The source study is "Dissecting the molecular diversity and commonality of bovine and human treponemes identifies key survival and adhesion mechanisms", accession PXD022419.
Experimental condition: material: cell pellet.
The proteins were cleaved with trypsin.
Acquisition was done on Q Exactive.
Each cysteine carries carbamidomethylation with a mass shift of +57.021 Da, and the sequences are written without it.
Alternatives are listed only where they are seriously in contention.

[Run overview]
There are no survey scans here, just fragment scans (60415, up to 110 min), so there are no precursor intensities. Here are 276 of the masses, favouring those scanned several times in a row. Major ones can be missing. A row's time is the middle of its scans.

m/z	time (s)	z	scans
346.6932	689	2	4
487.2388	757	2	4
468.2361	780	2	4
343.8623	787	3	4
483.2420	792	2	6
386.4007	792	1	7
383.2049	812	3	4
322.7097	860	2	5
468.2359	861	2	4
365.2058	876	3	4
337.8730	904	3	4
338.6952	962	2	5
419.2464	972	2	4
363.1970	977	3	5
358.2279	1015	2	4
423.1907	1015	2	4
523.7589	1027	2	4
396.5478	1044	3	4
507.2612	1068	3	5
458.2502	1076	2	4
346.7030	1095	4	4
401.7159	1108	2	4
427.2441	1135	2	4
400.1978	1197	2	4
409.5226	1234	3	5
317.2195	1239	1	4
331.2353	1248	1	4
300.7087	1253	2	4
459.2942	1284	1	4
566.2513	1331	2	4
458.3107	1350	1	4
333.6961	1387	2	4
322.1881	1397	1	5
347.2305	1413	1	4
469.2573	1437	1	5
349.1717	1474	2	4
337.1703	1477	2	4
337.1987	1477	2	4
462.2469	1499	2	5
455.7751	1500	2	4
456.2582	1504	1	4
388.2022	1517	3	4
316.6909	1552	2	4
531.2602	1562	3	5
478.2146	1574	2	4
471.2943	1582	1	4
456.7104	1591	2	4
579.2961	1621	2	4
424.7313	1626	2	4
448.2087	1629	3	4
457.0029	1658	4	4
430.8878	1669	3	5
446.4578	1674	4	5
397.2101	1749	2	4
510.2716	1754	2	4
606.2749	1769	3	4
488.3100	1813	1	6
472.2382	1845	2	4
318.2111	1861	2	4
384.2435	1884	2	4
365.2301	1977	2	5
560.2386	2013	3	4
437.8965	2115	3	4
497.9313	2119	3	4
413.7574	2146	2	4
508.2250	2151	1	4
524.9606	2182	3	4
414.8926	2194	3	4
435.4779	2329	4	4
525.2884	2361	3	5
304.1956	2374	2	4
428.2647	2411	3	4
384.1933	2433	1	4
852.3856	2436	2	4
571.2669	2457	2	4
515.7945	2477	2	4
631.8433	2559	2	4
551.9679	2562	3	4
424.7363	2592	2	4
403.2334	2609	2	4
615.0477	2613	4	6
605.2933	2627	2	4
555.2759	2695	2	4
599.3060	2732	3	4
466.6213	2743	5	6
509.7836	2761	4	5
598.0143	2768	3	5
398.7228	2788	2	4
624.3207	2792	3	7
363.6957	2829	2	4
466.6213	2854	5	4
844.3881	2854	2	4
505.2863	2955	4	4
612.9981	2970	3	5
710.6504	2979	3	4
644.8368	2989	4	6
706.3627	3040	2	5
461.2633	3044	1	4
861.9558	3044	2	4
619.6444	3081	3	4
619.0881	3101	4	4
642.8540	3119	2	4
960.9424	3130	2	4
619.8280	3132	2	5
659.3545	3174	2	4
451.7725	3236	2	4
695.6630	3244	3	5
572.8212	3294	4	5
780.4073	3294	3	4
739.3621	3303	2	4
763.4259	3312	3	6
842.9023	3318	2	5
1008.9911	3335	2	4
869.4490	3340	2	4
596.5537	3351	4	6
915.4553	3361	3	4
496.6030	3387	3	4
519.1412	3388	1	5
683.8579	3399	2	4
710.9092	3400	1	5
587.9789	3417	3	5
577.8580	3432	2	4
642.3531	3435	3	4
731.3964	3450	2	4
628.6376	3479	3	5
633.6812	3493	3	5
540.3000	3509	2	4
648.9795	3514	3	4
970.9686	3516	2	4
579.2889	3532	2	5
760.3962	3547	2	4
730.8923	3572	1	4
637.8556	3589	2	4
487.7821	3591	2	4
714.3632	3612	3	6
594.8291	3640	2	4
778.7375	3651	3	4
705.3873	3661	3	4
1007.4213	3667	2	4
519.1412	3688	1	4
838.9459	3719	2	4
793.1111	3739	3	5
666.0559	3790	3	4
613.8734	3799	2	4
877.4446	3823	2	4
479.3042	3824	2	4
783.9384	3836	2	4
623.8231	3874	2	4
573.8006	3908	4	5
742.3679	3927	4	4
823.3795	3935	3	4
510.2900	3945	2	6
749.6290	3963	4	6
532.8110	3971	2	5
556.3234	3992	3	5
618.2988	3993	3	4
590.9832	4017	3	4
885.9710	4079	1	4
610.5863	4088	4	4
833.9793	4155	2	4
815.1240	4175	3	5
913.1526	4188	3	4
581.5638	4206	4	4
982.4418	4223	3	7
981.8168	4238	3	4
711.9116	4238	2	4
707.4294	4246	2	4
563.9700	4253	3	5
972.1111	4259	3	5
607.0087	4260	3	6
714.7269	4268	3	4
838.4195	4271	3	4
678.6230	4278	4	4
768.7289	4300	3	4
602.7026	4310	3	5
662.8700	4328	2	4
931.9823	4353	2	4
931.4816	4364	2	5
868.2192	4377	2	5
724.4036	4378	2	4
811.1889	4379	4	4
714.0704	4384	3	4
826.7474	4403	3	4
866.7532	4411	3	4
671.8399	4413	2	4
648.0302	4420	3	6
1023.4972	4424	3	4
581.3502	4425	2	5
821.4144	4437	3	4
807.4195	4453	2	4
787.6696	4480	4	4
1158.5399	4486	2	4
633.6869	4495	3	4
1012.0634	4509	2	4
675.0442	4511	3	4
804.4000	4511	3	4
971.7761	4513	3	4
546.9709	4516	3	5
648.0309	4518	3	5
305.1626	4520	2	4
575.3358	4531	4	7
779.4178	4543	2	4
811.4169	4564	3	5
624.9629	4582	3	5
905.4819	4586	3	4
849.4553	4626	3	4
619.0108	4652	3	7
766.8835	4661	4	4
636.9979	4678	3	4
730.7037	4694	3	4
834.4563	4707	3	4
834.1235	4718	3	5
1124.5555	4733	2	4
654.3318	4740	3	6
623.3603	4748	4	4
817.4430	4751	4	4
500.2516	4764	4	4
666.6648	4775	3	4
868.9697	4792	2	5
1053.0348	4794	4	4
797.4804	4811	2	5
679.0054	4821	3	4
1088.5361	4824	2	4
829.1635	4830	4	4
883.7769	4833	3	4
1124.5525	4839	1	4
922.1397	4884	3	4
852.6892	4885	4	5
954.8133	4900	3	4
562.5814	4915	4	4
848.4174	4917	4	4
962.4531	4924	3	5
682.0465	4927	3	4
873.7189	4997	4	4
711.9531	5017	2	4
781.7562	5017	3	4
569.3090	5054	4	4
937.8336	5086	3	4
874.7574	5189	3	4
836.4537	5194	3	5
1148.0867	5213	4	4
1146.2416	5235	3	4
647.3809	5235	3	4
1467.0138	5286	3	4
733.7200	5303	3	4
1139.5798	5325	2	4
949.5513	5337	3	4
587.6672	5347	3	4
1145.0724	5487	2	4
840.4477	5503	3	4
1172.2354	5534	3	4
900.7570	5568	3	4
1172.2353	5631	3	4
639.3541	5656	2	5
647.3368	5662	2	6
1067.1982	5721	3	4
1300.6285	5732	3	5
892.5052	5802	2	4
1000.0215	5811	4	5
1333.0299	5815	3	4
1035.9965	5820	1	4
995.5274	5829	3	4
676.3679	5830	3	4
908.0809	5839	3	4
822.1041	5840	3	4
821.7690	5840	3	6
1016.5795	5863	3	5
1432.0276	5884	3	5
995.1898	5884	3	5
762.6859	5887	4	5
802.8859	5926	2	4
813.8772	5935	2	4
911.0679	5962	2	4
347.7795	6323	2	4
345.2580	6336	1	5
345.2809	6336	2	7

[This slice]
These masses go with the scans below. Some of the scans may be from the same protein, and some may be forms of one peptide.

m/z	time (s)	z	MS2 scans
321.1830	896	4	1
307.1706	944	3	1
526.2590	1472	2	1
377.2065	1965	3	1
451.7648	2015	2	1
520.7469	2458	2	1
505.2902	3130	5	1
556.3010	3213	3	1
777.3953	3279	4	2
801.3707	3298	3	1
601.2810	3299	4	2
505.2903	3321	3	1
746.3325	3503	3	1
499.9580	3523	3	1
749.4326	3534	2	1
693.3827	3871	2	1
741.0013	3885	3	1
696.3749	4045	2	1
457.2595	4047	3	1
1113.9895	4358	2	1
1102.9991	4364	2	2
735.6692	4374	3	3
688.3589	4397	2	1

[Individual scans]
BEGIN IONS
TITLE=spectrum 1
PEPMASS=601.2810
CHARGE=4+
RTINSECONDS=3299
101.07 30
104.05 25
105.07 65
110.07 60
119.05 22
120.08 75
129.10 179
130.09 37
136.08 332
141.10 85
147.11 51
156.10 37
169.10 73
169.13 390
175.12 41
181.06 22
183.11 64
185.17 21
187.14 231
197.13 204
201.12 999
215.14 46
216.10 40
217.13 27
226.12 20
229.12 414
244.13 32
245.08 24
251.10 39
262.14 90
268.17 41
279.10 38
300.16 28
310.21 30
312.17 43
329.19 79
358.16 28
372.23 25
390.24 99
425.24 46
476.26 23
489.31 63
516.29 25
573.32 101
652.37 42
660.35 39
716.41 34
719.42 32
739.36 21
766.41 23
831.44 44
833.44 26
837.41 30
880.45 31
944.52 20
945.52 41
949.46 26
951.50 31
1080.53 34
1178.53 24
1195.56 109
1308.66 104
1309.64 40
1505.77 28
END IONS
Fragment assignments: y1 = 175.12, y3 = 329.19, y4 = 476.26, y5 = 573.32, y6 = 660.35, b7 = 837.41, y3-NH3 = 312.17, Imm-H = 110.07, Imm-F = 120.08, Imm-Y = 136.08
Plausible peptides:
1) KHEDLDVYDYDVSYSPFPGR	90%
Protein: Probable queuosine precursor transporter (TPHV1_210087, A0A0B7GT85, Treponema phagedenis)
Probable co-eluting peptide: DLAPVLDEANNYVKDK, 3+, precursor 601.98. Ions: y1 = 147.11, b2 = 229.12, y2 = 262.14, b3 = 300.16, y3 = 390.24, y4 = 489.31, y5 = 652.37, y6 = 766.41, y7 = 880.45, y8 = 951.50, y9 = 1080.53, y10 = 1195.56

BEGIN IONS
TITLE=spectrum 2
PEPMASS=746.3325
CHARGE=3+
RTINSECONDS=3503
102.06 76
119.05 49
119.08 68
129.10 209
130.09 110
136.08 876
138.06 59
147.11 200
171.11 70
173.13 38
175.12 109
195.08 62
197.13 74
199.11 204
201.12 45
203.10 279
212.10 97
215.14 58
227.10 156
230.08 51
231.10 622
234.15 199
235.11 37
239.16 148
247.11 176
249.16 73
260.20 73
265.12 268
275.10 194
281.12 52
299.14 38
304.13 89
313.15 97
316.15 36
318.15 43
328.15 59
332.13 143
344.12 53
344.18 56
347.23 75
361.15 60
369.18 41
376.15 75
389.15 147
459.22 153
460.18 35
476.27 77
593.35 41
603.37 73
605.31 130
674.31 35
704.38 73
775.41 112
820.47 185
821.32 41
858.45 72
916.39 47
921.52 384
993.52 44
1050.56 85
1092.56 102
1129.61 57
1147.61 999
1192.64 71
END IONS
Fragment assignments: y1 = 147.11, y2 = 234.15, y3 = 347.23, y4 = 476.27, y5 = 605.31, y6 = 704.38, y7 = 775.41, b9 = 821.32, y1-H2O = 129.10, y1-NH3 = 130.09, y6-NH3²⁺ = 344.18, y8-CH4SO = 858.45, y10-CH4SO = 1092.56, b2-H2O = 275.10, b3-H2O = 332.13, b4-H2O = 389.15, b5-H2O = 460.18, b10-H2O = 916.39, a1 = 102.06, a2 = 265.12, int(GGD) = 230.08, int(M[Oxidation]AV) = 318.15, int(GGDN) = 344.12, Imm-Y = 136.08
Plausible peptides:
1) EYGGAGGDNLM[Oxidation]YAM[Oxidation]AVEELSK	90%
Protein: Cyclohex-1-ene-1-carbonyl-CoA dehydrogenase (bcd, A0A0B7GY05, Treponema phagedenis)
Probable co-eluting peptide: TEIPETGGLTGFIR, 2+, precursor 745.90. Ions: y1 = 175.12, b2 = 231.10, y8 = 820.47, y9 = 921.52, y10 = 1050.56, y11 = 1147.61

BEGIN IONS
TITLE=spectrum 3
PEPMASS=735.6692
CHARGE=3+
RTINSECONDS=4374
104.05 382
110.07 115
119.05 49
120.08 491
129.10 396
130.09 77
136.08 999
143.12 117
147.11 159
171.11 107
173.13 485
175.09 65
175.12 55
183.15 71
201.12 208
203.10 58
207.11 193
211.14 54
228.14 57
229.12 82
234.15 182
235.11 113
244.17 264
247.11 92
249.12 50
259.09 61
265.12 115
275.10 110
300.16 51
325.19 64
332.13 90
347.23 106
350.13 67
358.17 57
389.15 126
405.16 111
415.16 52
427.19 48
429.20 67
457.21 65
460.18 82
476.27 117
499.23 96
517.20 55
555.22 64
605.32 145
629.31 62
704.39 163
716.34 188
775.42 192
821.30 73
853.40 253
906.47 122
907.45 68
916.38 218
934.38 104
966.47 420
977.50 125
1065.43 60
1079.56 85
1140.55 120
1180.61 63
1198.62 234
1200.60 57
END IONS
Against scan 2, the neutral mass is about 31.99 Da lighter. Recurring here: scan 2's b9, y1, y2, y3, y4, y5, y6 and y7.
Fragment assignments: y1 = 147.11, y2 = 234.15, y3 = 347.23, y4 = 476.27, y5 = 605.32, y6 = 704.39, y7 = 775.42, y8 = 906.47, y9 = 977.50, y10 = 1140.55, b3 = 350.13, b9 = 821.30, b10 = 934.38, b11 = 1065.43, y1-H2O = 129.10, y1-NH3 = 130.09, b2-H2O = 275.10, b3-H2O = 332.13, b4-H2O = 389.15, b5-H2O = 460.18, b6-H2O = 517.20, b10-H2O = 916.38, a2 = 265.12, int(AV-CO) = 143.12, int(AV) = 171.11, int(LS-CO) = 173.13, int(LS) = 201.12, int(YA-CO) = 207.11, int(NL) = 228.14, int(VE) = 229.12, int(YA) = 235.11, int(AVE) = 300.16, int(AVEE) = 429.20, Imm-M = 104.05, Imm-Y = 136.08
Plausible peptides:
1) EYGGAGGDNLMYAMAVEELSK	99%
Protein: Cyclohex-1-ene-1-carbonyl-CoA dehydrogenase (bcd, A0A0B7GY05, Treponema phagedenis)

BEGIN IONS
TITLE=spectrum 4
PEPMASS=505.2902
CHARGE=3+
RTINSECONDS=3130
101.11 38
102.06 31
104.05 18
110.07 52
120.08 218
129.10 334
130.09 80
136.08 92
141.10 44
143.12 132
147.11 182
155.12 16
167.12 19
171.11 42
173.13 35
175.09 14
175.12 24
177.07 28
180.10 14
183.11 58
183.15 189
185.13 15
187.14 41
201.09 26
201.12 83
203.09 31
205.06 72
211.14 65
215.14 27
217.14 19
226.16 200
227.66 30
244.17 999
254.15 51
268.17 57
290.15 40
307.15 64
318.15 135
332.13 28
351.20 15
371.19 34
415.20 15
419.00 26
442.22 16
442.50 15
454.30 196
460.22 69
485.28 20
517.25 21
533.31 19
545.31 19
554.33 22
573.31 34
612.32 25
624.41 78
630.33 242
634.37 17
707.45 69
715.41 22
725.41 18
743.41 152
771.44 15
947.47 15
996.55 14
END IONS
Fragment assignments: y1 = 147.11, y2 = 244.17, y4 = 454.30, y4²⁺ = 227.66, y6 = 624.41, y7 = 771.44, b4 = 460.22, b5 = 573.31, b6 = 630.33, b7 = 743.41, b9 = 947.47, y1-H2O = 129.10, y1-NH3 = 130.09, y2-H2O = 226.16, y7-CH4SO = 707.45, b4-H2O = 442.22, b6-H2O = 612.32, b7-H2O = 725.41, b10-CH4SO = 996.55, a1 = 101.11, a5 = 545.31, a7 = 715.41, int(IG-CO) = 143.12, int(IG) = 171.11, int(MA-CO) = 175.09, int(M[Oxidation]G-CO) = 177.07, int(IP-CO) = 183.15, int(AE) = 201.09, int(MA) = 203.09, int(M[Oxidation]G) = 205.06, int(IP) = 211.14, int(GIP) = 268.17, int(GIM[Oxidation]) = 318.15, int(MAE) = 332.13, int(AEIG) = 371.19, int(M[Oxidation]GIP) = 415.20, Imm-E = 102.06, Imm-M = 104.05
Plausible peptides:
1) KMAEIGIM[Oxidation]GIPIPK	99%
Protein: Cyclohex-1-ene-1-carbonyl-CoA dehydrogenase (bcd, A0A0B7GY05, Treponema phagedenis)

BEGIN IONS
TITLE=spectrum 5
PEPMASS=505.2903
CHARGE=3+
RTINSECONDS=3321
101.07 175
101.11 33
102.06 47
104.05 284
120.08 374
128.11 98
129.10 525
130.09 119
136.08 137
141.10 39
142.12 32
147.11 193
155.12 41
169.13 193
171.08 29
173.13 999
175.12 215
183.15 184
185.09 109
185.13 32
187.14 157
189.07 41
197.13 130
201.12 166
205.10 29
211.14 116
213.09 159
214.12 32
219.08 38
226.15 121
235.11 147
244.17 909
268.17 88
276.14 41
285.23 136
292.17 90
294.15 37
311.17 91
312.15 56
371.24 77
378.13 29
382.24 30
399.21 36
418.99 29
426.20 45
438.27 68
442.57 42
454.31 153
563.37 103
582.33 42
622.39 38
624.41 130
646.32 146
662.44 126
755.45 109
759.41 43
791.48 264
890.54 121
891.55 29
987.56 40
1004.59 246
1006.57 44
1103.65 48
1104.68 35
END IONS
The same precursor as scan 4, but 3 min later. A modification may sit on another residue here, which would move the fragments between the two sites. The peaks in common include scan 4's y1, y2, y4 and y6.
Fragment assignments: y1 = 147.11, y2 = 244.17, y4 = 454.31, y6 = 624.41, y7 = 755.45, b2 = 276.14, b6 = 646.32, b7 = 759.41, y1-H2O = 129.10, y1-NH3 = 130.09, y2-H2O = 226.15, b6-CH4SO = 582.33, a1 = 101.11, int(GIP) = 268.17, int(MGIP) = 399.21, Imm-E = 102.06, Imm-M = 104.05
Plausible peptides:
1) KM[Oxidation]AEIGIMGIPIPK	99%
Protein: Cyclohex-1-ene-1-carbonyl-CoA dehydrogenase (bcd, A0A0B7GY05, Treponema phagedenis)
Probable co-eluting peptide: TVDPVNVEVFLKR, 3+, precursor 505.96. Ions: y1 = 175.12, b2 = 201.12, y4 = 563.37, y5 = 662.44, y6 = 791.48, y8 = 1004.59

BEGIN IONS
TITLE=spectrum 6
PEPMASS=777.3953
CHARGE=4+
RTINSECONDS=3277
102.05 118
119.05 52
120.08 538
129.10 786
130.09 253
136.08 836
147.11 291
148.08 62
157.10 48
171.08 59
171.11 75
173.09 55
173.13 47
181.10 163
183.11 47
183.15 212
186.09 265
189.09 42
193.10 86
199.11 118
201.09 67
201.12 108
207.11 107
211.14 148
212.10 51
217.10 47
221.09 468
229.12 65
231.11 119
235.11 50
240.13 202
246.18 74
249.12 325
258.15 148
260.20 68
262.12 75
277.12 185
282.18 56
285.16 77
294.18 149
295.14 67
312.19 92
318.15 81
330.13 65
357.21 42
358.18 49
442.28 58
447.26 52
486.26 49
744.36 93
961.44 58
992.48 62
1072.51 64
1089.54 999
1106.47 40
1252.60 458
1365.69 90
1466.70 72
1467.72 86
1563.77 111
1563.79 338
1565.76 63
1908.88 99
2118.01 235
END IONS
Fragment assignments: y1 = 147.11, y2 = 246.18, y18 = 2118.01, b2 = 277.12, b18²⁺ = 1072.51, y1-H2O = 129.10, y1-NH3 = 130.09, b3-H2O = 358.18, b6-H2O = 744.36, b8-H2O²⁺ = 486.26, a1 = 102.05, a2 = 249.12, int(PLA) = 282.18, int(AEE) = 330.13, int(VEK) = 357.21, Imm-F = 120.08
Plausible peptides:
1) EFVEKEVKPLAEEIDEEERFPSETVK	60%
Protein: Cyclohex-1-ene-1-carbonyl-CoA dehydrogenase (bcd, A0A0B7GY05, Treponema phagedenis), if the peptide is right
Probable co-eluting peptide: YGVTSFNPTLYPSERDNMLK, 3+, precursor 778.05. Ions: b2 = 221.09, y2 = 260.20, y9 = 1089.54, y10 = 1252.60, y11 = 1365.69, y13 = 1563.79

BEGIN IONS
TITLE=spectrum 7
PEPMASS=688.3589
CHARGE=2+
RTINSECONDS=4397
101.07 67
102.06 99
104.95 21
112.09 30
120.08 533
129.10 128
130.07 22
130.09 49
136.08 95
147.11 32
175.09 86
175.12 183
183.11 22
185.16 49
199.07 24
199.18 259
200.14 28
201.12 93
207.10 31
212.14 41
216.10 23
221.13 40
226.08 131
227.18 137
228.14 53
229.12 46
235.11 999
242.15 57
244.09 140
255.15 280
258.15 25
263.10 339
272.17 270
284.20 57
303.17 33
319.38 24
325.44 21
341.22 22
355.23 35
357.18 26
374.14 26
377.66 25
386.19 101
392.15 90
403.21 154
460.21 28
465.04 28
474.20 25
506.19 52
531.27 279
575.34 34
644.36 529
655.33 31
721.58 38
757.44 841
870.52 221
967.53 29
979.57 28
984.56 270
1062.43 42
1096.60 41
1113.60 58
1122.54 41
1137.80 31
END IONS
Fragment assignments: y1 = 175.12, y2 = 272.17, y3 = 403.21, y4 = 531.27, y5 = 644.36, y6 = 757.44, y7 = 870.52, y8 = 984.56, y9 = 1113.60, b2 = 263.10, b3 = 392.15, b4 = 506.19, y2-NH3 = 255.15, y3-NH3 = 386.19, y8-NH3 = 967.53, y9-NH3 = 1096.60, b3-H2O = 374.14, a2 = 235.11, int(IL-CO) = 199.18, int(NI-CO) = 200.14, int(EN-CO) = 216.10, int(EN-H2O) = 226.08, int(IL) = 227.18, int(NI) = 228.14, int(LQ) = 242.15, int(EN) = 244.09, int(NIL) = 341.22, int(LLQ) = 355.23, int(ENI) = 357.18, Imm-Q = 101.07, Imm-E = 102.06, Imm-R-NH3 = 112.09, Imm-F = 120.08
Plausible peptides:
1) DFENILLQMPR	99%
Protein: Probable queuosine precursor transporter (TPHV1_210087, A0A0B7GT85, Treponema phagedenis)

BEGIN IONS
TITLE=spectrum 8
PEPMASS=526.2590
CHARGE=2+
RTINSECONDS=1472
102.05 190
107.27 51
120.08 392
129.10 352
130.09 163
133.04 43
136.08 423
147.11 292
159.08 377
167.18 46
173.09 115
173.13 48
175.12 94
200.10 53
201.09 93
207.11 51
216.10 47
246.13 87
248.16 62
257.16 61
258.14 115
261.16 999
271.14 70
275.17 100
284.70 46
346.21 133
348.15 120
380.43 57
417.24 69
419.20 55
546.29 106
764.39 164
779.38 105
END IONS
Fragment assignments: y1 = 147.11, y2 = 275.17, y3 = 346.21, y4 = 417.24, y5 = 546.29, y7 = 764.39, b2 = 159.08, y1-H2O = 129.10, y1-NH3 = 130.09, y2-H2O = 257.16, y2-NH3 = 258.14, int(AAQ) = 271.14, int(EAF) = 348.15, Imm-E = 102.05, Imm-F = 120.08
Plausible peptides:
1) SAEAFEAAQK	99%
Protein: P-type Cu(2+) transporter (FUT82_06755, A0AAE6M7T5, Treponema phagedenis)

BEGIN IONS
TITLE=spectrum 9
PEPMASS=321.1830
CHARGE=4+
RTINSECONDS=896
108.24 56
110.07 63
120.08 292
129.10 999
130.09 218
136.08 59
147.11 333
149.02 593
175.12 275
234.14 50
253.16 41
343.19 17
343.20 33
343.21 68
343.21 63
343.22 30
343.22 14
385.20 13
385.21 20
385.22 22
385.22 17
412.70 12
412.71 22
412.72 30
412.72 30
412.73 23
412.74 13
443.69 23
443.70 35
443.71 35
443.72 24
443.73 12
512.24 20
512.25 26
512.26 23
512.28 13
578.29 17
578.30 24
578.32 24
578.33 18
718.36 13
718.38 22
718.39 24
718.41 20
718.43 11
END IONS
Fragment assignments: -
Plausible peptides: no peptide assigned

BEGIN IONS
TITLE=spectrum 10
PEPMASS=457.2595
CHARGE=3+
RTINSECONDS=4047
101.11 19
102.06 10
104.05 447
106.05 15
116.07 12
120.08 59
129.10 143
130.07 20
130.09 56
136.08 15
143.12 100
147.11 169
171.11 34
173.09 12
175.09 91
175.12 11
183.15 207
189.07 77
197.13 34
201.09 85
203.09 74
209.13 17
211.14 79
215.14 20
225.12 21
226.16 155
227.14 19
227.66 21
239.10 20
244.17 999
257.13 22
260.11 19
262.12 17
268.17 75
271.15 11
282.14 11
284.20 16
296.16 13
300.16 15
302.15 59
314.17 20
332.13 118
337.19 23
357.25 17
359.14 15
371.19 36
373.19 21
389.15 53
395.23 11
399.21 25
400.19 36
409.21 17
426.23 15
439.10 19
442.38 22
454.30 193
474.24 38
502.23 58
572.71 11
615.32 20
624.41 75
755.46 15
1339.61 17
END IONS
Relative to scan 4, this peptide measures about 144.09 Da lighter. Shared peaks include scan 4's y1, y2, y4, y4²⁺ and y6.
Fragment assignments: y1 = 147.11, y2 = 244.17, y3 = 357.25, y4 = 454.30, y4²⁺ = 227.66, y5²⁺ = 284.20, y6 = 624.41, y7 = 755.46, b2 = 203.09, b3 = 332.13, b5 = 502.23, b6 = 615.32, y1-H2O = 129.10, y1-NH3 = 130.09, y2-H2O = 226.16, y2-NH3 = 227.14, a2 = 175.09, a5 = 474.24, int(IG-CO) = 143.12, int(IG) = 171.11, int(AE-CO) = 173.09, int(IP-CO) = 183.15, int(MG) = 189.07, int(AE) = 201.09, int(IP) = 211.14, int(GIP) = 268.17, int(EIG-H2O) = 282.14, int(AEI-H2O) = 296.16, int(EIG) = 300.16, int(GIM) = 302.15, int(AEI) = 314.17, int(AEIG) = 371.19, int(MGIP) = 399.21, Imm-K = 101.11, Imm-E = 102.06, Imm-M = 104.05
Plausible peptides:
1) MAEIGIMGIPIPK	99%
Protein: Cyclohex-1-ene-1-carbonyl-CoA dehydrogenase (bcd, A0A0B7GY05, Treponema phagedenis)

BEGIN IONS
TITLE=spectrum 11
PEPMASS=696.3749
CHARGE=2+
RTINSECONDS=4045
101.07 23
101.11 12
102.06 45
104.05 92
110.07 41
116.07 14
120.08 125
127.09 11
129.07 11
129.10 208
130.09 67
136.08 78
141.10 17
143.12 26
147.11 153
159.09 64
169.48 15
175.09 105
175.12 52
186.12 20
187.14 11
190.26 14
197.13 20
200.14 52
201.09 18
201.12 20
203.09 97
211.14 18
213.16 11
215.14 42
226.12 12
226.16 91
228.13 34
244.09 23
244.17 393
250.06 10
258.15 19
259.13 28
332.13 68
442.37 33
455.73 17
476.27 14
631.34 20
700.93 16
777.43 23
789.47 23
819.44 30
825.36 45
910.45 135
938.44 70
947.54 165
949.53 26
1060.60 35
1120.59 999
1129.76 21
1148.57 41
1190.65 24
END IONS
Fragment assignments: -
Plausible peptides: unidentified

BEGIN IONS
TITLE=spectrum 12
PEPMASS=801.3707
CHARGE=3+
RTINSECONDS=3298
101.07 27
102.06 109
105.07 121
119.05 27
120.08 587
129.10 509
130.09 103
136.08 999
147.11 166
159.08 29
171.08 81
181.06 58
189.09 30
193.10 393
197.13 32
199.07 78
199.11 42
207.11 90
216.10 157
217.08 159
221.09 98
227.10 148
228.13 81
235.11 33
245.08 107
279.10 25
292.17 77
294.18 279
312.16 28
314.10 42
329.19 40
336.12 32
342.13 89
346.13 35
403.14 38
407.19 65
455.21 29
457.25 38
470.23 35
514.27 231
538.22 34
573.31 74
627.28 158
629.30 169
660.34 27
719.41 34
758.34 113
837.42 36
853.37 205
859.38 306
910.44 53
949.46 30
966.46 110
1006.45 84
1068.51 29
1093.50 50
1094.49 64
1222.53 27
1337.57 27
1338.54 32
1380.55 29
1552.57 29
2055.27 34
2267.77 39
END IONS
Same neutral mass as scan 1, at another charge and at about the same time. The peaks in common include that scan's y3, y5 and y6.
Fragment assignments: y3 = 329.19, y5 = 573.31, y6 = 660.34, y8 = 910.44, b5²⁺ = 312.16, Imm-E = 102.06, Imm-F = 120.08, Imm-Y = 136.08
Plausible peptides:
1) KHEDLDVYDYDVSYSPFPGR	90%
Protein: Probable queuosine precursor transporter (TPHV1_210087, A0A0B7GT85, Treponema phagedenis)
Probable co-eluting peptide: GYYKDPELTDESFTEDGYFK, 3+, precursor 802.02. Ions: y1 = 147.11, b2 = 221.09, y2 = 294.18, y3 = 457.25, y4 = 514.27, b5 = 627.28, y6 = 758.34, b7 = 853.37, y7 = 859.38, b8 = 966.46, y8 = 1006.45, y10 = 1222.53

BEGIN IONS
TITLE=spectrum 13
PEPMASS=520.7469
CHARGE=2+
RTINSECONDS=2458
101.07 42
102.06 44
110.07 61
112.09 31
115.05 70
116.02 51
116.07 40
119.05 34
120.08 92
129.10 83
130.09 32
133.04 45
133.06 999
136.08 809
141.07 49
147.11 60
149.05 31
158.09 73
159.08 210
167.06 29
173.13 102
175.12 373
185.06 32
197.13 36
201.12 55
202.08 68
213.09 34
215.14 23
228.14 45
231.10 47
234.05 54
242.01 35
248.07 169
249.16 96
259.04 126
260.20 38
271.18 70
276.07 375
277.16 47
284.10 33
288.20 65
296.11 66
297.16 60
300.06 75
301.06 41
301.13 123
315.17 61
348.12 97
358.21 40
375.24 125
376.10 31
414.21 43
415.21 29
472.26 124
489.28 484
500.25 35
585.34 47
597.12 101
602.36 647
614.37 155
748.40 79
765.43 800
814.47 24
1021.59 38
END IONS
Fragment assignments: y1 = 175.12, y2 = 288.20, y3 = 375.24, y4 = 489.28, y5 = 602.36, y6 = 765.43, b2 = 276.07, y1-NH3 = 158.09, y2-NH3 = 271.18, y3-NH3 = 358.21, y4-NH3 = 472.26, y5-NH3 = 585.34, y6-NH3 = 748.40, a2 = 248.07, int(SI-CO) = 173.13, int(SI) = 201.12, int(NS) = 202.08, int(LN) = 228.14, int(YL-CO) = 249.16, int(YL) = 277.16, int(LNS-H2O) = 297.16, int(LNS) = 315.17, Imm-R-NH3 = 112.09, Imm-C(cam) = 133.04, Imm-Y = 136.08
Plausible peptides:
1) DCYLNSIR	99%
Protein: O-acetyl-ADP-ribose deacetylase (ymdB, A0A0B7GXY3, Treponema phagedenis)

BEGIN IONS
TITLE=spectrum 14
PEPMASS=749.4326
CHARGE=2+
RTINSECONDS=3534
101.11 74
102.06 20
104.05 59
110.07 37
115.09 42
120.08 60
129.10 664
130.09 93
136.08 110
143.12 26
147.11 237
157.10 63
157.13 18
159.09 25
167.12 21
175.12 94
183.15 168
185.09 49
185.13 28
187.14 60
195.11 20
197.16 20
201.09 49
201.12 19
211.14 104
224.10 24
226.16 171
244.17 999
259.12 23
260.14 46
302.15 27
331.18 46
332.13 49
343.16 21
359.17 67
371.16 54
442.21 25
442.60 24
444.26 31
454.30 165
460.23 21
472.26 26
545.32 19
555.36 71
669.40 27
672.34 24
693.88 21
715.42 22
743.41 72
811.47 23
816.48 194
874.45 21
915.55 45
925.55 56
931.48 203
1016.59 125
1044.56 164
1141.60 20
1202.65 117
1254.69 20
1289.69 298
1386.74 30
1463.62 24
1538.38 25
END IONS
Relative to scan 4, this peptide measures about 16.00 Da lighter. Recurring here: scan 4's b4, b7, y1, y2 and y4. Moved by the same mass: that scan's b9 to 931.48.
Fragment assignments: y1 = 147.11, y2 = 244.17, y4 = 454.30, y9 = 925.55, b2 = 260.14, b3 = 331.18, b4 = 460.23, b7 = 743.41, b8 = 874.45, b9 = 931.48, b10 = 1044.56, b11 = 1141.60, b12 = 1254.69, y1-H2O = 129.10, y1-NH3 = 130.09, y2-H2O = 226.16, b4-H2O = 442.21, a1 = 101.11, int(AE) = 201.09, int(GIM) = 302.15, int(MAE) = 332.13, int(GIMG) = 359.17, Imm-E = 102.06, Imm-M = 104.05
Plausible peptides:
1) KMAEIGIMGIPIPK	99%
Protein: Cyclohex-1-ene-1-carbonyl-CoA dehydrogenase (bcd, A0A0B7GY05, Treponema phagedenis)
Probable co-eluting peptide: IPSGETVFNPLAVR, 2+, precursor 750.42. Ions: y1 = 175.12, b2 = 211.14, y5 = 555.36, y6 = 669.40, y7 = 816.48, y9 = 1016.59, y11 = 1202.65, y12 = 1289.69, y13 = 1386.74

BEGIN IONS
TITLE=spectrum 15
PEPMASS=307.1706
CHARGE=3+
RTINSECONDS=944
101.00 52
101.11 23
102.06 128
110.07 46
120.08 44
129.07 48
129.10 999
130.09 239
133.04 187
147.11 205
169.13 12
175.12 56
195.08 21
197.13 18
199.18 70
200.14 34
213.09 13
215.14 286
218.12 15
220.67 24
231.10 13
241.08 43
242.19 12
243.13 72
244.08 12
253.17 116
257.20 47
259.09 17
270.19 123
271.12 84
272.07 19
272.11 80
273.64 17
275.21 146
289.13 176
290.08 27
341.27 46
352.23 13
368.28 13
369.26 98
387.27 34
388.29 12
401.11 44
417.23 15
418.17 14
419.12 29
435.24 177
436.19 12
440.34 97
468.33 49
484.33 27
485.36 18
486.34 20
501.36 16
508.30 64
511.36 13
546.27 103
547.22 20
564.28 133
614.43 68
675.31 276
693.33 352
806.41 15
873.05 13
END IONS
Fragment assignments: y1 = 147.11, y2 = 275.21, y3 = 435.24, y3²⁺ = 218.12, y4 = 564.28, y5 = 693.33, y6 = 806.41, y1-H2O = 129.10, y1-NH3 = 130.09, y2-H2O = 257.20, y3-H2O = 417.23, y4-H2O = 546.27, y4-H2O²⁺ = 273.64, y5-H2O = 675.31, a2 = 199.18, int(EEC-H2O) = 401.11, int(EEC) = 419.12, Imm-K = 101.11, Imm-E = 102.06, Imm-C(cam) = 133.04
Plausible peptides:
1) ILEECKK	98%
Protein: O-acetyl-ADP-ribose deacetylase (ymdB, A0A0B7GXY3, Treponema phagedenis)

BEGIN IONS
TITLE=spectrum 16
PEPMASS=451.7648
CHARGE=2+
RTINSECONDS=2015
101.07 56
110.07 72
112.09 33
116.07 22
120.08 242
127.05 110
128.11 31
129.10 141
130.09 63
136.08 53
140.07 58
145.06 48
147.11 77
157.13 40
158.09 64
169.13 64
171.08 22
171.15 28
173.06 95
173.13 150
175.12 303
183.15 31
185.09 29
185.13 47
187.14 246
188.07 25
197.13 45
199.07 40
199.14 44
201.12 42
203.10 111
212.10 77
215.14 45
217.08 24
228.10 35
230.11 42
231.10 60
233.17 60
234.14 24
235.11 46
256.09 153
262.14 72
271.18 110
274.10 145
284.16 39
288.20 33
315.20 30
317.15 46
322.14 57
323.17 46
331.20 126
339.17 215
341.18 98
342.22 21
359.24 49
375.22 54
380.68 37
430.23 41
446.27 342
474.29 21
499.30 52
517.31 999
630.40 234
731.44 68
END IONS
Fragment assignments: y1 = 147.11, y2 = 262.14, y3 = 375.22, y4 = 474.29, b2 = 231.10, y1-H2O = 129.10, y1-NH3 = 130.09, a2 = 203.10
Plausible peptides:
1) TEVVVLDK	90%
Protein: P-type Cu(2+) transporter (FUT82_06755, A0AAE6M7T5, Treponema phagedenis)
Probable co-eluting peptide: GDTLASAIR, 2+, precursor 452.25. Ions: b2 = 173.06, y1 = 175.12, b3 = 274.10, y2 = 288.20, y3 = 359.24, y4 = 446.27, y5 = 517.31, y6 = 630.40, y7 = 731.44

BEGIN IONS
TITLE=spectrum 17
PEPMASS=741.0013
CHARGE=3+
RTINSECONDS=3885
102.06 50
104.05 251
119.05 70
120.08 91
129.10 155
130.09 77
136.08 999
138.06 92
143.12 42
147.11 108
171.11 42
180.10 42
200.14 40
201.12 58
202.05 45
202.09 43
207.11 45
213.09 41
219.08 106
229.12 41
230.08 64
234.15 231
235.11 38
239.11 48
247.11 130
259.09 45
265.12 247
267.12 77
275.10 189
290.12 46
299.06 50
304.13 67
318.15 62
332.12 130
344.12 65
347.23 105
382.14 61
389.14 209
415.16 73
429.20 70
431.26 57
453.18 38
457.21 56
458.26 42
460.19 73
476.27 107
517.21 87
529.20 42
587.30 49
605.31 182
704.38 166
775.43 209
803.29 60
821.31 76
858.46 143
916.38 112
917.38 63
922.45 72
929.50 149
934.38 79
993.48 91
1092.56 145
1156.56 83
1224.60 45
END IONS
Relative to scan 2, the neutral mass is about 15.99 Da lighter. Recurring here: scan 2's b9, y1, y2, y3, y4, y5, y6 and y7.
Fragment assignments: y1 = 147.11, y2 = 234.15, y3 = 347.23, y4 = 476.27, y5 = 605.31, y6 = 704.38, y7 = 775.43, y8 = 922.45, y10 = 1156.56, b9 = 821.31, b10 = 934.38, y1-H2O = 129.10, y1-NH3 = 130.09, y4-H2O = 458.26, y5-H2O = 587.30, y8-CH4SO = 858.46, y9-CH4SO = 929.50, y10-CH4SO = 1092.56, b2-H2O = 275.10, b3-H2O = 332.12, b4-H2O = 389.14, b5-H2O = 460.19, b6-H2O = 517.21, b9-H2O = 803.29, b10-H2O = 916.38, b10-NH3 = 917.38, a1 = 102.06, a2 = 265.12, int(AV-CO) = 143.12, int(AV) = 171.11, int(LS) = 201.12, int(YA-CO) = 207.11, int(AM[Oxidation]) = 219.08, int(VE) = 229.12, int(DN) = 230.08, int(YA) = 235.11, int(EE) = 259.09, int(AM[Oxidation]A) = 290.12, int(M[Oxidation]AV) = 318.15, int(GGDN) = 344.12, int(YAM[Oxidation]) = 382.14, int(AVEE) = 429.20, int(YAM[Oxidation]A) = 453.18, Imm-M = 104.05, Imm-Y = 136.08
Plausible peptides:
1) EYGGAGGDNLMYAM[Oxidation]AVEELSK	99%
Protein: Cyclohex-1-ene-1-carbonyl-CoA dehydrogenase (bcd, A0A0B7GY05, Treponema phagedenis)

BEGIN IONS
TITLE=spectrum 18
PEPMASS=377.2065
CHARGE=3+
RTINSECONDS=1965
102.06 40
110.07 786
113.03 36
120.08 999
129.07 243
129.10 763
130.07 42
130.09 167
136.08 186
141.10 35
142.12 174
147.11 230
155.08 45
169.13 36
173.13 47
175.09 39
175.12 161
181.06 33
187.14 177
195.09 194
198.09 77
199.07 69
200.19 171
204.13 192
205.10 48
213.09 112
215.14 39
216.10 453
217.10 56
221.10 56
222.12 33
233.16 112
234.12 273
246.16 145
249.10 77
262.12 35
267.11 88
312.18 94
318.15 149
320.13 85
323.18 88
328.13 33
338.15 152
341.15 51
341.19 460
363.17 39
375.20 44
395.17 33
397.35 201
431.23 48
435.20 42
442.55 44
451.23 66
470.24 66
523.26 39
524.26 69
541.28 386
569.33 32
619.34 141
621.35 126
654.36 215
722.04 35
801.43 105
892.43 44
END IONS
Fragment assignments: y1 = 147.11, y2 = 204.13, y3 = 341.19, y4 = 470.24, y5 = 541.28, y6 = 654.36, y7 = 801.43, b2 = 215.14, y1-H2O = 129.10, y1-NH3 = 130.09, y3-H2O = 323.18, y5-H2O = 523.26, a2 = 187.14, int(HG) = 195.09, int(TN-H2O) = 198.09, int(TN) = 216.10, int(NF-CO) = 234.12, int(EH-H2O) = 249.10, int(NF) = 262.12, int(EH) = 267.11, int(AEH-H2O) = 320.13, int(AEH) = 338.15, int(TNF) = 363.17, int(AEHG) = 395.17, int(LAEH) = 451.23, Imm-E = 102.06, Imm-H = 110.07, Imm-F = 120.08
Plausible peptides:
1) ITNFLAEHGK	99%
Protein: P-type Cu(2+) transporter (FUT82_06755, A0AAE6M7T5, Treponema phagedenis)

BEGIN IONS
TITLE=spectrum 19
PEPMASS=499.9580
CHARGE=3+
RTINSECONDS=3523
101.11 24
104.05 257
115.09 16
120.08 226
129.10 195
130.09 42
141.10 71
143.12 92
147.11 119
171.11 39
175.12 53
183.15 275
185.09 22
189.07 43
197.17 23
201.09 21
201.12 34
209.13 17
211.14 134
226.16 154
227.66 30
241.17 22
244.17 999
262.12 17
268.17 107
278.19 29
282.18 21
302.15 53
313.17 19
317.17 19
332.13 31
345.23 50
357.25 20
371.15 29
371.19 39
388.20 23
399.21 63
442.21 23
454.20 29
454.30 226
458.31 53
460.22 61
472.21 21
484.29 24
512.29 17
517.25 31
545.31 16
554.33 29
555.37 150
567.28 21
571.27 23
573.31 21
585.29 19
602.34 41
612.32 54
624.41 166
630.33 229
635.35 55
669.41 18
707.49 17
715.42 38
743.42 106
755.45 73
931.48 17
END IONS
Same neutral mass as scan 14, in a different charge state and at about the same time. Shared peaks include scan 14's b4, b7, b9, y1, y2 and y4.
Fragment assignments: y1 = 147.11, y2 = 244.17, y3 = 357.25, y4 = 454.30, y4²⁺ = 227.66, y6 = 624.41, y7 = 755.45, b4 = 460.22, b5 = 573.31, b6 = 630.33, b7 = 743.42, b9 = 931.48, y1-H2O = 129.10, y1-NH3 = 130.09, y2-H2O = 226.16, b3-H2O = 313.17, b4-H2O = 442.21, b6-H2O = 612.32, a1 = 101.11, a5 = 545.31, a6 = 602.34, a7 = 715.42, int(IG-CO) = 143.12, int(IG) = 171.11, int(MG) = 189.07, int(AE) = 201.09, int(GIP) = 268.17, int(GIM) = 302.15, int(MAE) = 332.13, int(AEIG) = 371.19, int(MGIP) = 399.21, Imm-M = 104.05
Plausible peptides:
1) KMAEIGIMGIPIPK	99%
Protein: Cyclohex-1-ene-1-carbonyl-CoA dehydrogenase (bcd, A0A0B7GY05, Treponema phagedenis)
Probable co-eluting peptide: IPSGETVFNPLAVR, 3+, precursor 500.61. Ions: y1 = 175.12, b2 = 211.14, y3 = 345.23, y4 = 458.31, y5 = 555.37, y6 = 669.41

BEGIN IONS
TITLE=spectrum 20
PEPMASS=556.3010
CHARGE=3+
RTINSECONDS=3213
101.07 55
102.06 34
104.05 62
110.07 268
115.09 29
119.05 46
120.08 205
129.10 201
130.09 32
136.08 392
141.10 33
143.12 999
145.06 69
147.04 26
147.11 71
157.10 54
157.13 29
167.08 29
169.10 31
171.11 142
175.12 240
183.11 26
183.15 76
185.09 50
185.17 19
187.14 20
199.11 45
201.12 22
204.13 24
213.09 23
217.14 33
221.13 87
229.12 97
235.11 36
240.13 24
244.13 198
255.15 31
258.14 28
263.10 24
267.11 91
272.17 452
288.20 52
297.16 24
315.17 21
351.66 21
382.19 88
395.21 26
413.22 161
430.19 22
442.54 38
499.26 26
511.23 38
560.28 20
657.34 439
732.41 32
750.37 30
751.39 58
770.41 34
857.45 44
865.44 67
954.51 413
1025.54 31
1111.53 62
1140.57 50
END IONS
Fragment assignments: y1 = 147.11, y3 = 413.22, y4 = 560.28, y5 = 657.34, y6 = 770.41, y7 = 857.45, y8 = 954.51, y9 = 1025.54, y10 = 1140.57, b2 = 171.11, b3 = 258.14, b4 = 315.17, y1-H2O = 129.10, y1-NH3 = 130.09, y3-H2O = 395.21, b3-H2O = 240.13, b4-H2O = 297.16, a2 = 143.12, int(AP-CO) = 141.10, int(SG) = 145.06, int(GV) = 157.10, int(PS-H2O) = 167.08, int(AP) = 169.10, int(IS-H2O) = 183.11, int(PS) = 185.09, int(IS) = 201.12, int(ID) = 229.12, int(SGV) = 244.13, int(HE) = 267.11, int(PFH) = 382.19, int(PFHE) = 511.23, Imm-E = 102.06, Imm-H = 110.07, Imm-F = 120.08
Plausible peptides:
1) GISGVIDAPSLPFHEK	99%
Protein: P-type Cu(2+) transporter (FUT82_06755, A0AAE6M7T5, Treponema phagedenis)

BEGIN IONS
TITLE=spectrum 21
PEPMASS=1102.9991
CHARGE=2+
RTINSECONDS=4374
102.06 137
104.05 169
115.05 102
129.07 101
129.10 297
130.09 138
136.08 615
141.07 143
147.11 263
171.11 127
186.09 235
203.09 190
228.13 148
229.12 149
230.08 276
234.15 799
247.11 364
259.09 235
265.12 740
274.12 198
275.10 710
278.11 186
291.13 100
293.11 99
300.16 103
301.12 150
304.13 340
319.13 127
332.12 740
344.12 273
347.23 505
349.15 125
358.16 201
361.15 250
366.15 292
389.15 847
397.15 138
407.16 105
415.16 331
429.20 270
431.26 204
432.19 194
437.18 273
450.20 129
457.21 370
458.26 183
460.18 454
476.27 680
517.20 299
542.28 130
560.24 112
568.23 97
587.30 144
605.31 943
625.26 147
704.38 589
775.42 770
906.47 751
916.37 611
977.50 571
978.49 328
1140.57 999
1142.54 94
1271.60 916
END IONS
Same neutral mass as scan 3, at another charge and at about the same time. Shared peaks include that scan's y3, y4, y5, y6, y7, y8, y9 and y10.
Fragment assignments: y1 = 147.11, y2 = 234.15, y3 = 347.23, y4 = 476.27, y5 = 605.31, y6 = 704.38, y7 = 775.42, y8 = 906.47, y9 = 977.50, y10 = 1140.57, y11 = 1271.60, b2 = 293.11, b4 = 407.16, y1-H2O = 129.10, y1-NH3 = 130.09, y4-H2O = 458.26, y5-H2O = 587.30, b2-H2O = 275.10, b3-H2O = 332.12, b4-H2O = 389.15, b5-H2O = 460.18, b6-H2O = 517.20, a1 = 102.06, a2 = 265.12, int(GG) = 115.05, int(GA) = 129.07, int(AV) = 171.11, int(GGA) = 186.09, int(AM) = 203.09, int(NL) = 228.13, int(VE) = 229.12, int(DN) = 230.08, int(AMA) = 274.12, int(YGG) = 278.11, int(AVE) = 300.16, int(AGGD) = 301.12, int(GGDN) = 344.12, int(YGGA) = 349.15, int(VEE) = 358.16, int(MYA) = 366.15, int(AVEE) = 429.20, int(YAMA) = 437.18, Imm-M = 104.05, Imm-Y = 136.08
Plausible peptides:
1) EYGGAGGDNLMYAMAVEELSK	99%
Protein: Cyclohex-1-ene-1-carbonyl-CoA dehydrogenase (bcd, A0A0B7GY05, Treponema phagedenis)

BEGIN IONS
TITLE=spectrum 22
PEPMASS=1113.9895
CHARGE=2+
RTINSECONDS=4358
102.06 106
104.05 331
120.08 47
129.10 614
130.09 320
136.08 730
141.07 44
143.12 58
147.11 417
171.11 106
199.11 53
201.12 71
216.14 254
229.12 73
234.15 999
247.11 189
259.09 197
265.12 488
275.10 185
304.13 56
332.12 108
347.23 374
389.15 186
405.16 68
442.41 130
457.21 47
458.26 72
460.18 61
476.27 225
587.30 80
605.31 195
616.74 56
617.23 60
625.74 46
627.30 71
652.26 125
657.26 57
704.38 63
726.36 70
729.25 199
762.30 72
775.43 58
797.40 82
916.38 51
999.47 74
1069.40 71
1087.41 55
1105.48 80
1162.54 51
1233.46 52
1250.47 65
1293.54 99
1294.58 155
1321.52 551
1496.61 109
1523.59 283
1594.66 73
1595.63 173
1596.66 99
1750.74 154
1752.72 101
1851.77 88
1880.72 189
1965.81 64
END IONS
Compared with scan 3, the neutral mass is about 21.98 Da heavier. Shared peaks include scan 3's y1, y2, y3, y4, y5, y6 and y7. Shifted by that mass: that scan's b11 to 1087.41.
Fragment assignments: y1 = 147.11, y2 = 234.15, y3 = 347.23, y4 = 476.27, y5 = 605.31, y6 = 704.38, y7 = 775.43, b8 = 729.25, b11 = 1087.41, b12 = 1250.47, b13 = 1321.52, b15 = 1523.59, b18 = 1880.72, y1-H2O = 129.10, y1-NH3 = 130.09, y2-H2O = 216.14, y4-H2O = 458.26, y5-H2O = 587.30, y11-H2O²⁺ = 627.30, b11-H2O = 1069.40, b12-NH3 = 1233.46, prec-NH3²⁺ = 1105.48, int(AV-CO) = 143.12, int(AV) = 171.11, int(LS) = 201.12, int(VE) = 229.12, int(EE) = 259.09, Imm-E = 102.06, Imm-M = 104.05, Imm-Y = 136.08
Plausible peptides:
1) EYGGAGGDNLMYAMAVEELSK + a sodium ion in place of a proton (+21.982 Da) (site open)	90%
Protein: Cyclohex-1-ene-1-carbonyl-CoA dehydrogenase (bcd, A0A0B7GY05, Treponema phagedenis)

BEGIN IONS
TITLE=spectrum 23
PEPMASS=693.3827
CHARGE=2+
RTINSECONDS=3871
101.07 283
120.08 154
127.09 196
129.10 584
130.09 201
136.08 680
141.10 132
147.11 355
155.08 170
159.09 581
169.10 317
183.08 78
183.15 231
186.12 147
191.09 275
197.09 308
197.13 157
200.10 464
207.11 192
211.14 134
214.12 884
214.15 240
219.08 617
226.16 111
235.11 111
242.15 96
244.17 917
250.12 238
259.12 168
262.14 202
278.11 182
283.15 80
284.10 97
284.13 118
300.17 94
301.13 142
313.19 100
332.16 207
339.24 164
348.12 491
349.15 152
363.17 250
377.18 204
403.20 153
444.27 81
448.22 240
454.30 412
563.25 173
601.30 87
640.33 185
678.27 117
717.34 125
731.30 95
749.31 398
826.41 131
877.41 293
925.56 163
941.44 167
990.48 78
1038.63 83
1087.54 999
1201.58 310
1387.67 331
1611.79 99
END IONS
Against scan 10, the neutral mass is about 15.99 Da heavier. The peaks in common include that scan's y1, y2 and y4. Shifted by that mass: scan 10's b2 to 219.08, b3 to 348.12.
Fragment assignments: y1 = 147.11, y2 = 244.17, y4 = 454.30, y9 = 925.56, y10 = 1038.63, b2 = 219.08, b3 = 348.12, y1-H2O = 129.10, y1-NH3 = 130.09, y2-H2O = 226.16, y3-H2O = 339.24, b2-CH4SO = 155.08, a2 = 191.09
Plausible peptides:
1) M[Oxidation]AEIGIMGIPIPK	99%
Protein: Cyclohex-1-ene-1-carbonyl-CoA dehydrogenase (bcd, A0A0B7GY05, Treponema phagedenis)

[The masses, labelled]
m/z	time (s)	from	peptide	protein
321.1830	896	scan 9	not assigned	-
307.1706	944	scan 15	ILEECKK	ymdB
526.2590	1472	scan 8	SAEAFEAAQK	P-type Cu(2+) transporter (A0AAE6M7T5)
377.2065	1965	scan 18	ITNFLAEHGK	P-type Cu(2+) transporter (A0AAE6M7T5)
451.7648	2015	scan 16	TEVVVLDK	P-type Cu(2+) transporter (A0AAE6M7T5)
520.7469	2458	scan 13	DCYLNSIR	ymdB
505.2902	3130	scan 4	KMAEIGIM[Oxidation]GIPIPK	bcd
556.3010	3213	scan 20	GISGVIDAPSLPFHEK	P-type Cu(2+) transporter (A0AAE6M7T5)
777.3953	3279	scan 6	EFVEKEVKPLAEEIDEEERFPSETVK (uncertain)	bcd, if the peptide is right
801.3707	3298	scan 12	KHEDLDVYDYDVSYSPFPGR	Probable queuosine precursor transporter (A0A0B7GT85)
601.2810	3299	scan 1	KHEDLDVYDYDVSYSPFPGR	Probable queuosine precursor transporter (A0A0B7GT85)
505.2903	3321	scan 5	KM[Oxidation]AEIGIMGIPIPK	bcd
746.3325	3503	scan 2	EYGGAGGDNLM[Oxidation]YAM[Oxidation]AVEELSK	bcd
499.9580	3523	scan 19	KMAEIGIMGIPIPK	bcd
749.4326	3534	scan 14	KMAEIGIMGIPIPK	bcd
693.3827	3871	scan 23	M[Oxidation]AEIGIMGIPIPK	bcd
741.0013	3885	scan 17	EYGGAGGDNLMYAM[Oxidation]AVEELSK	bcd
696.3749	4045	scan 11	not assigned	-
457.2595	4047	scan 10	MAEIGIMGIPIPK	bcd
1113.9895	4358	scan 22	EYGGAGGDNLMYAMAVEELSK and a sodium ion in place of a proton (+21.982 Da), position not fixed by the fragments	bcd
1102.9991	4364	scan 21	EYGGAGGDNLMYAMAVEELSK	bcd
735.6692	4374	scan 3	EYGGAGGDNLMYAMAVEELSK	bcd
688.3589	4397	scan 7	DFENILLQMPR	Probable queuosine precursor transporter (A0A0B7GT85)

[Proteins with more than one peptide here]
- Scans 1, 7 and 12: 2 peptides of Probable queuosine precursor transporter (TPHV1_210087, A0A0B7GT85, Treponema phagedenis). These scans cover residues 111-121 and 217-236 of its 236 residues.
- Scans 2, 3, 4, 5, 10, 14, 17, 19, 21, 22 and 23: 3 peptides of Cyclohex-1-ene-1-carbonyl-CoA dehydrogenase (bcd, A0A0B7GY05, Treponema phagedenis). These scans cover residues 44-78 of its 381 residues. Scan 6 may belong here too.
- Scans 8, 16, 18 and 20: 4 peptides of P-type Cu(2+) transporter (FUT82_06755, A0AAE6M7T5, Treponema phagedenis). These scans cover residues 428-445 and 504-529 of its 859 residues.
- Scans 13 and 15: 2 peptides of O-acetyl-ADP-ribose deacetylase (ymdB, A0A0B7GXY3, Treponema phagedenis). These scans cover residues 45-51 and 98-105 of its 181 residues.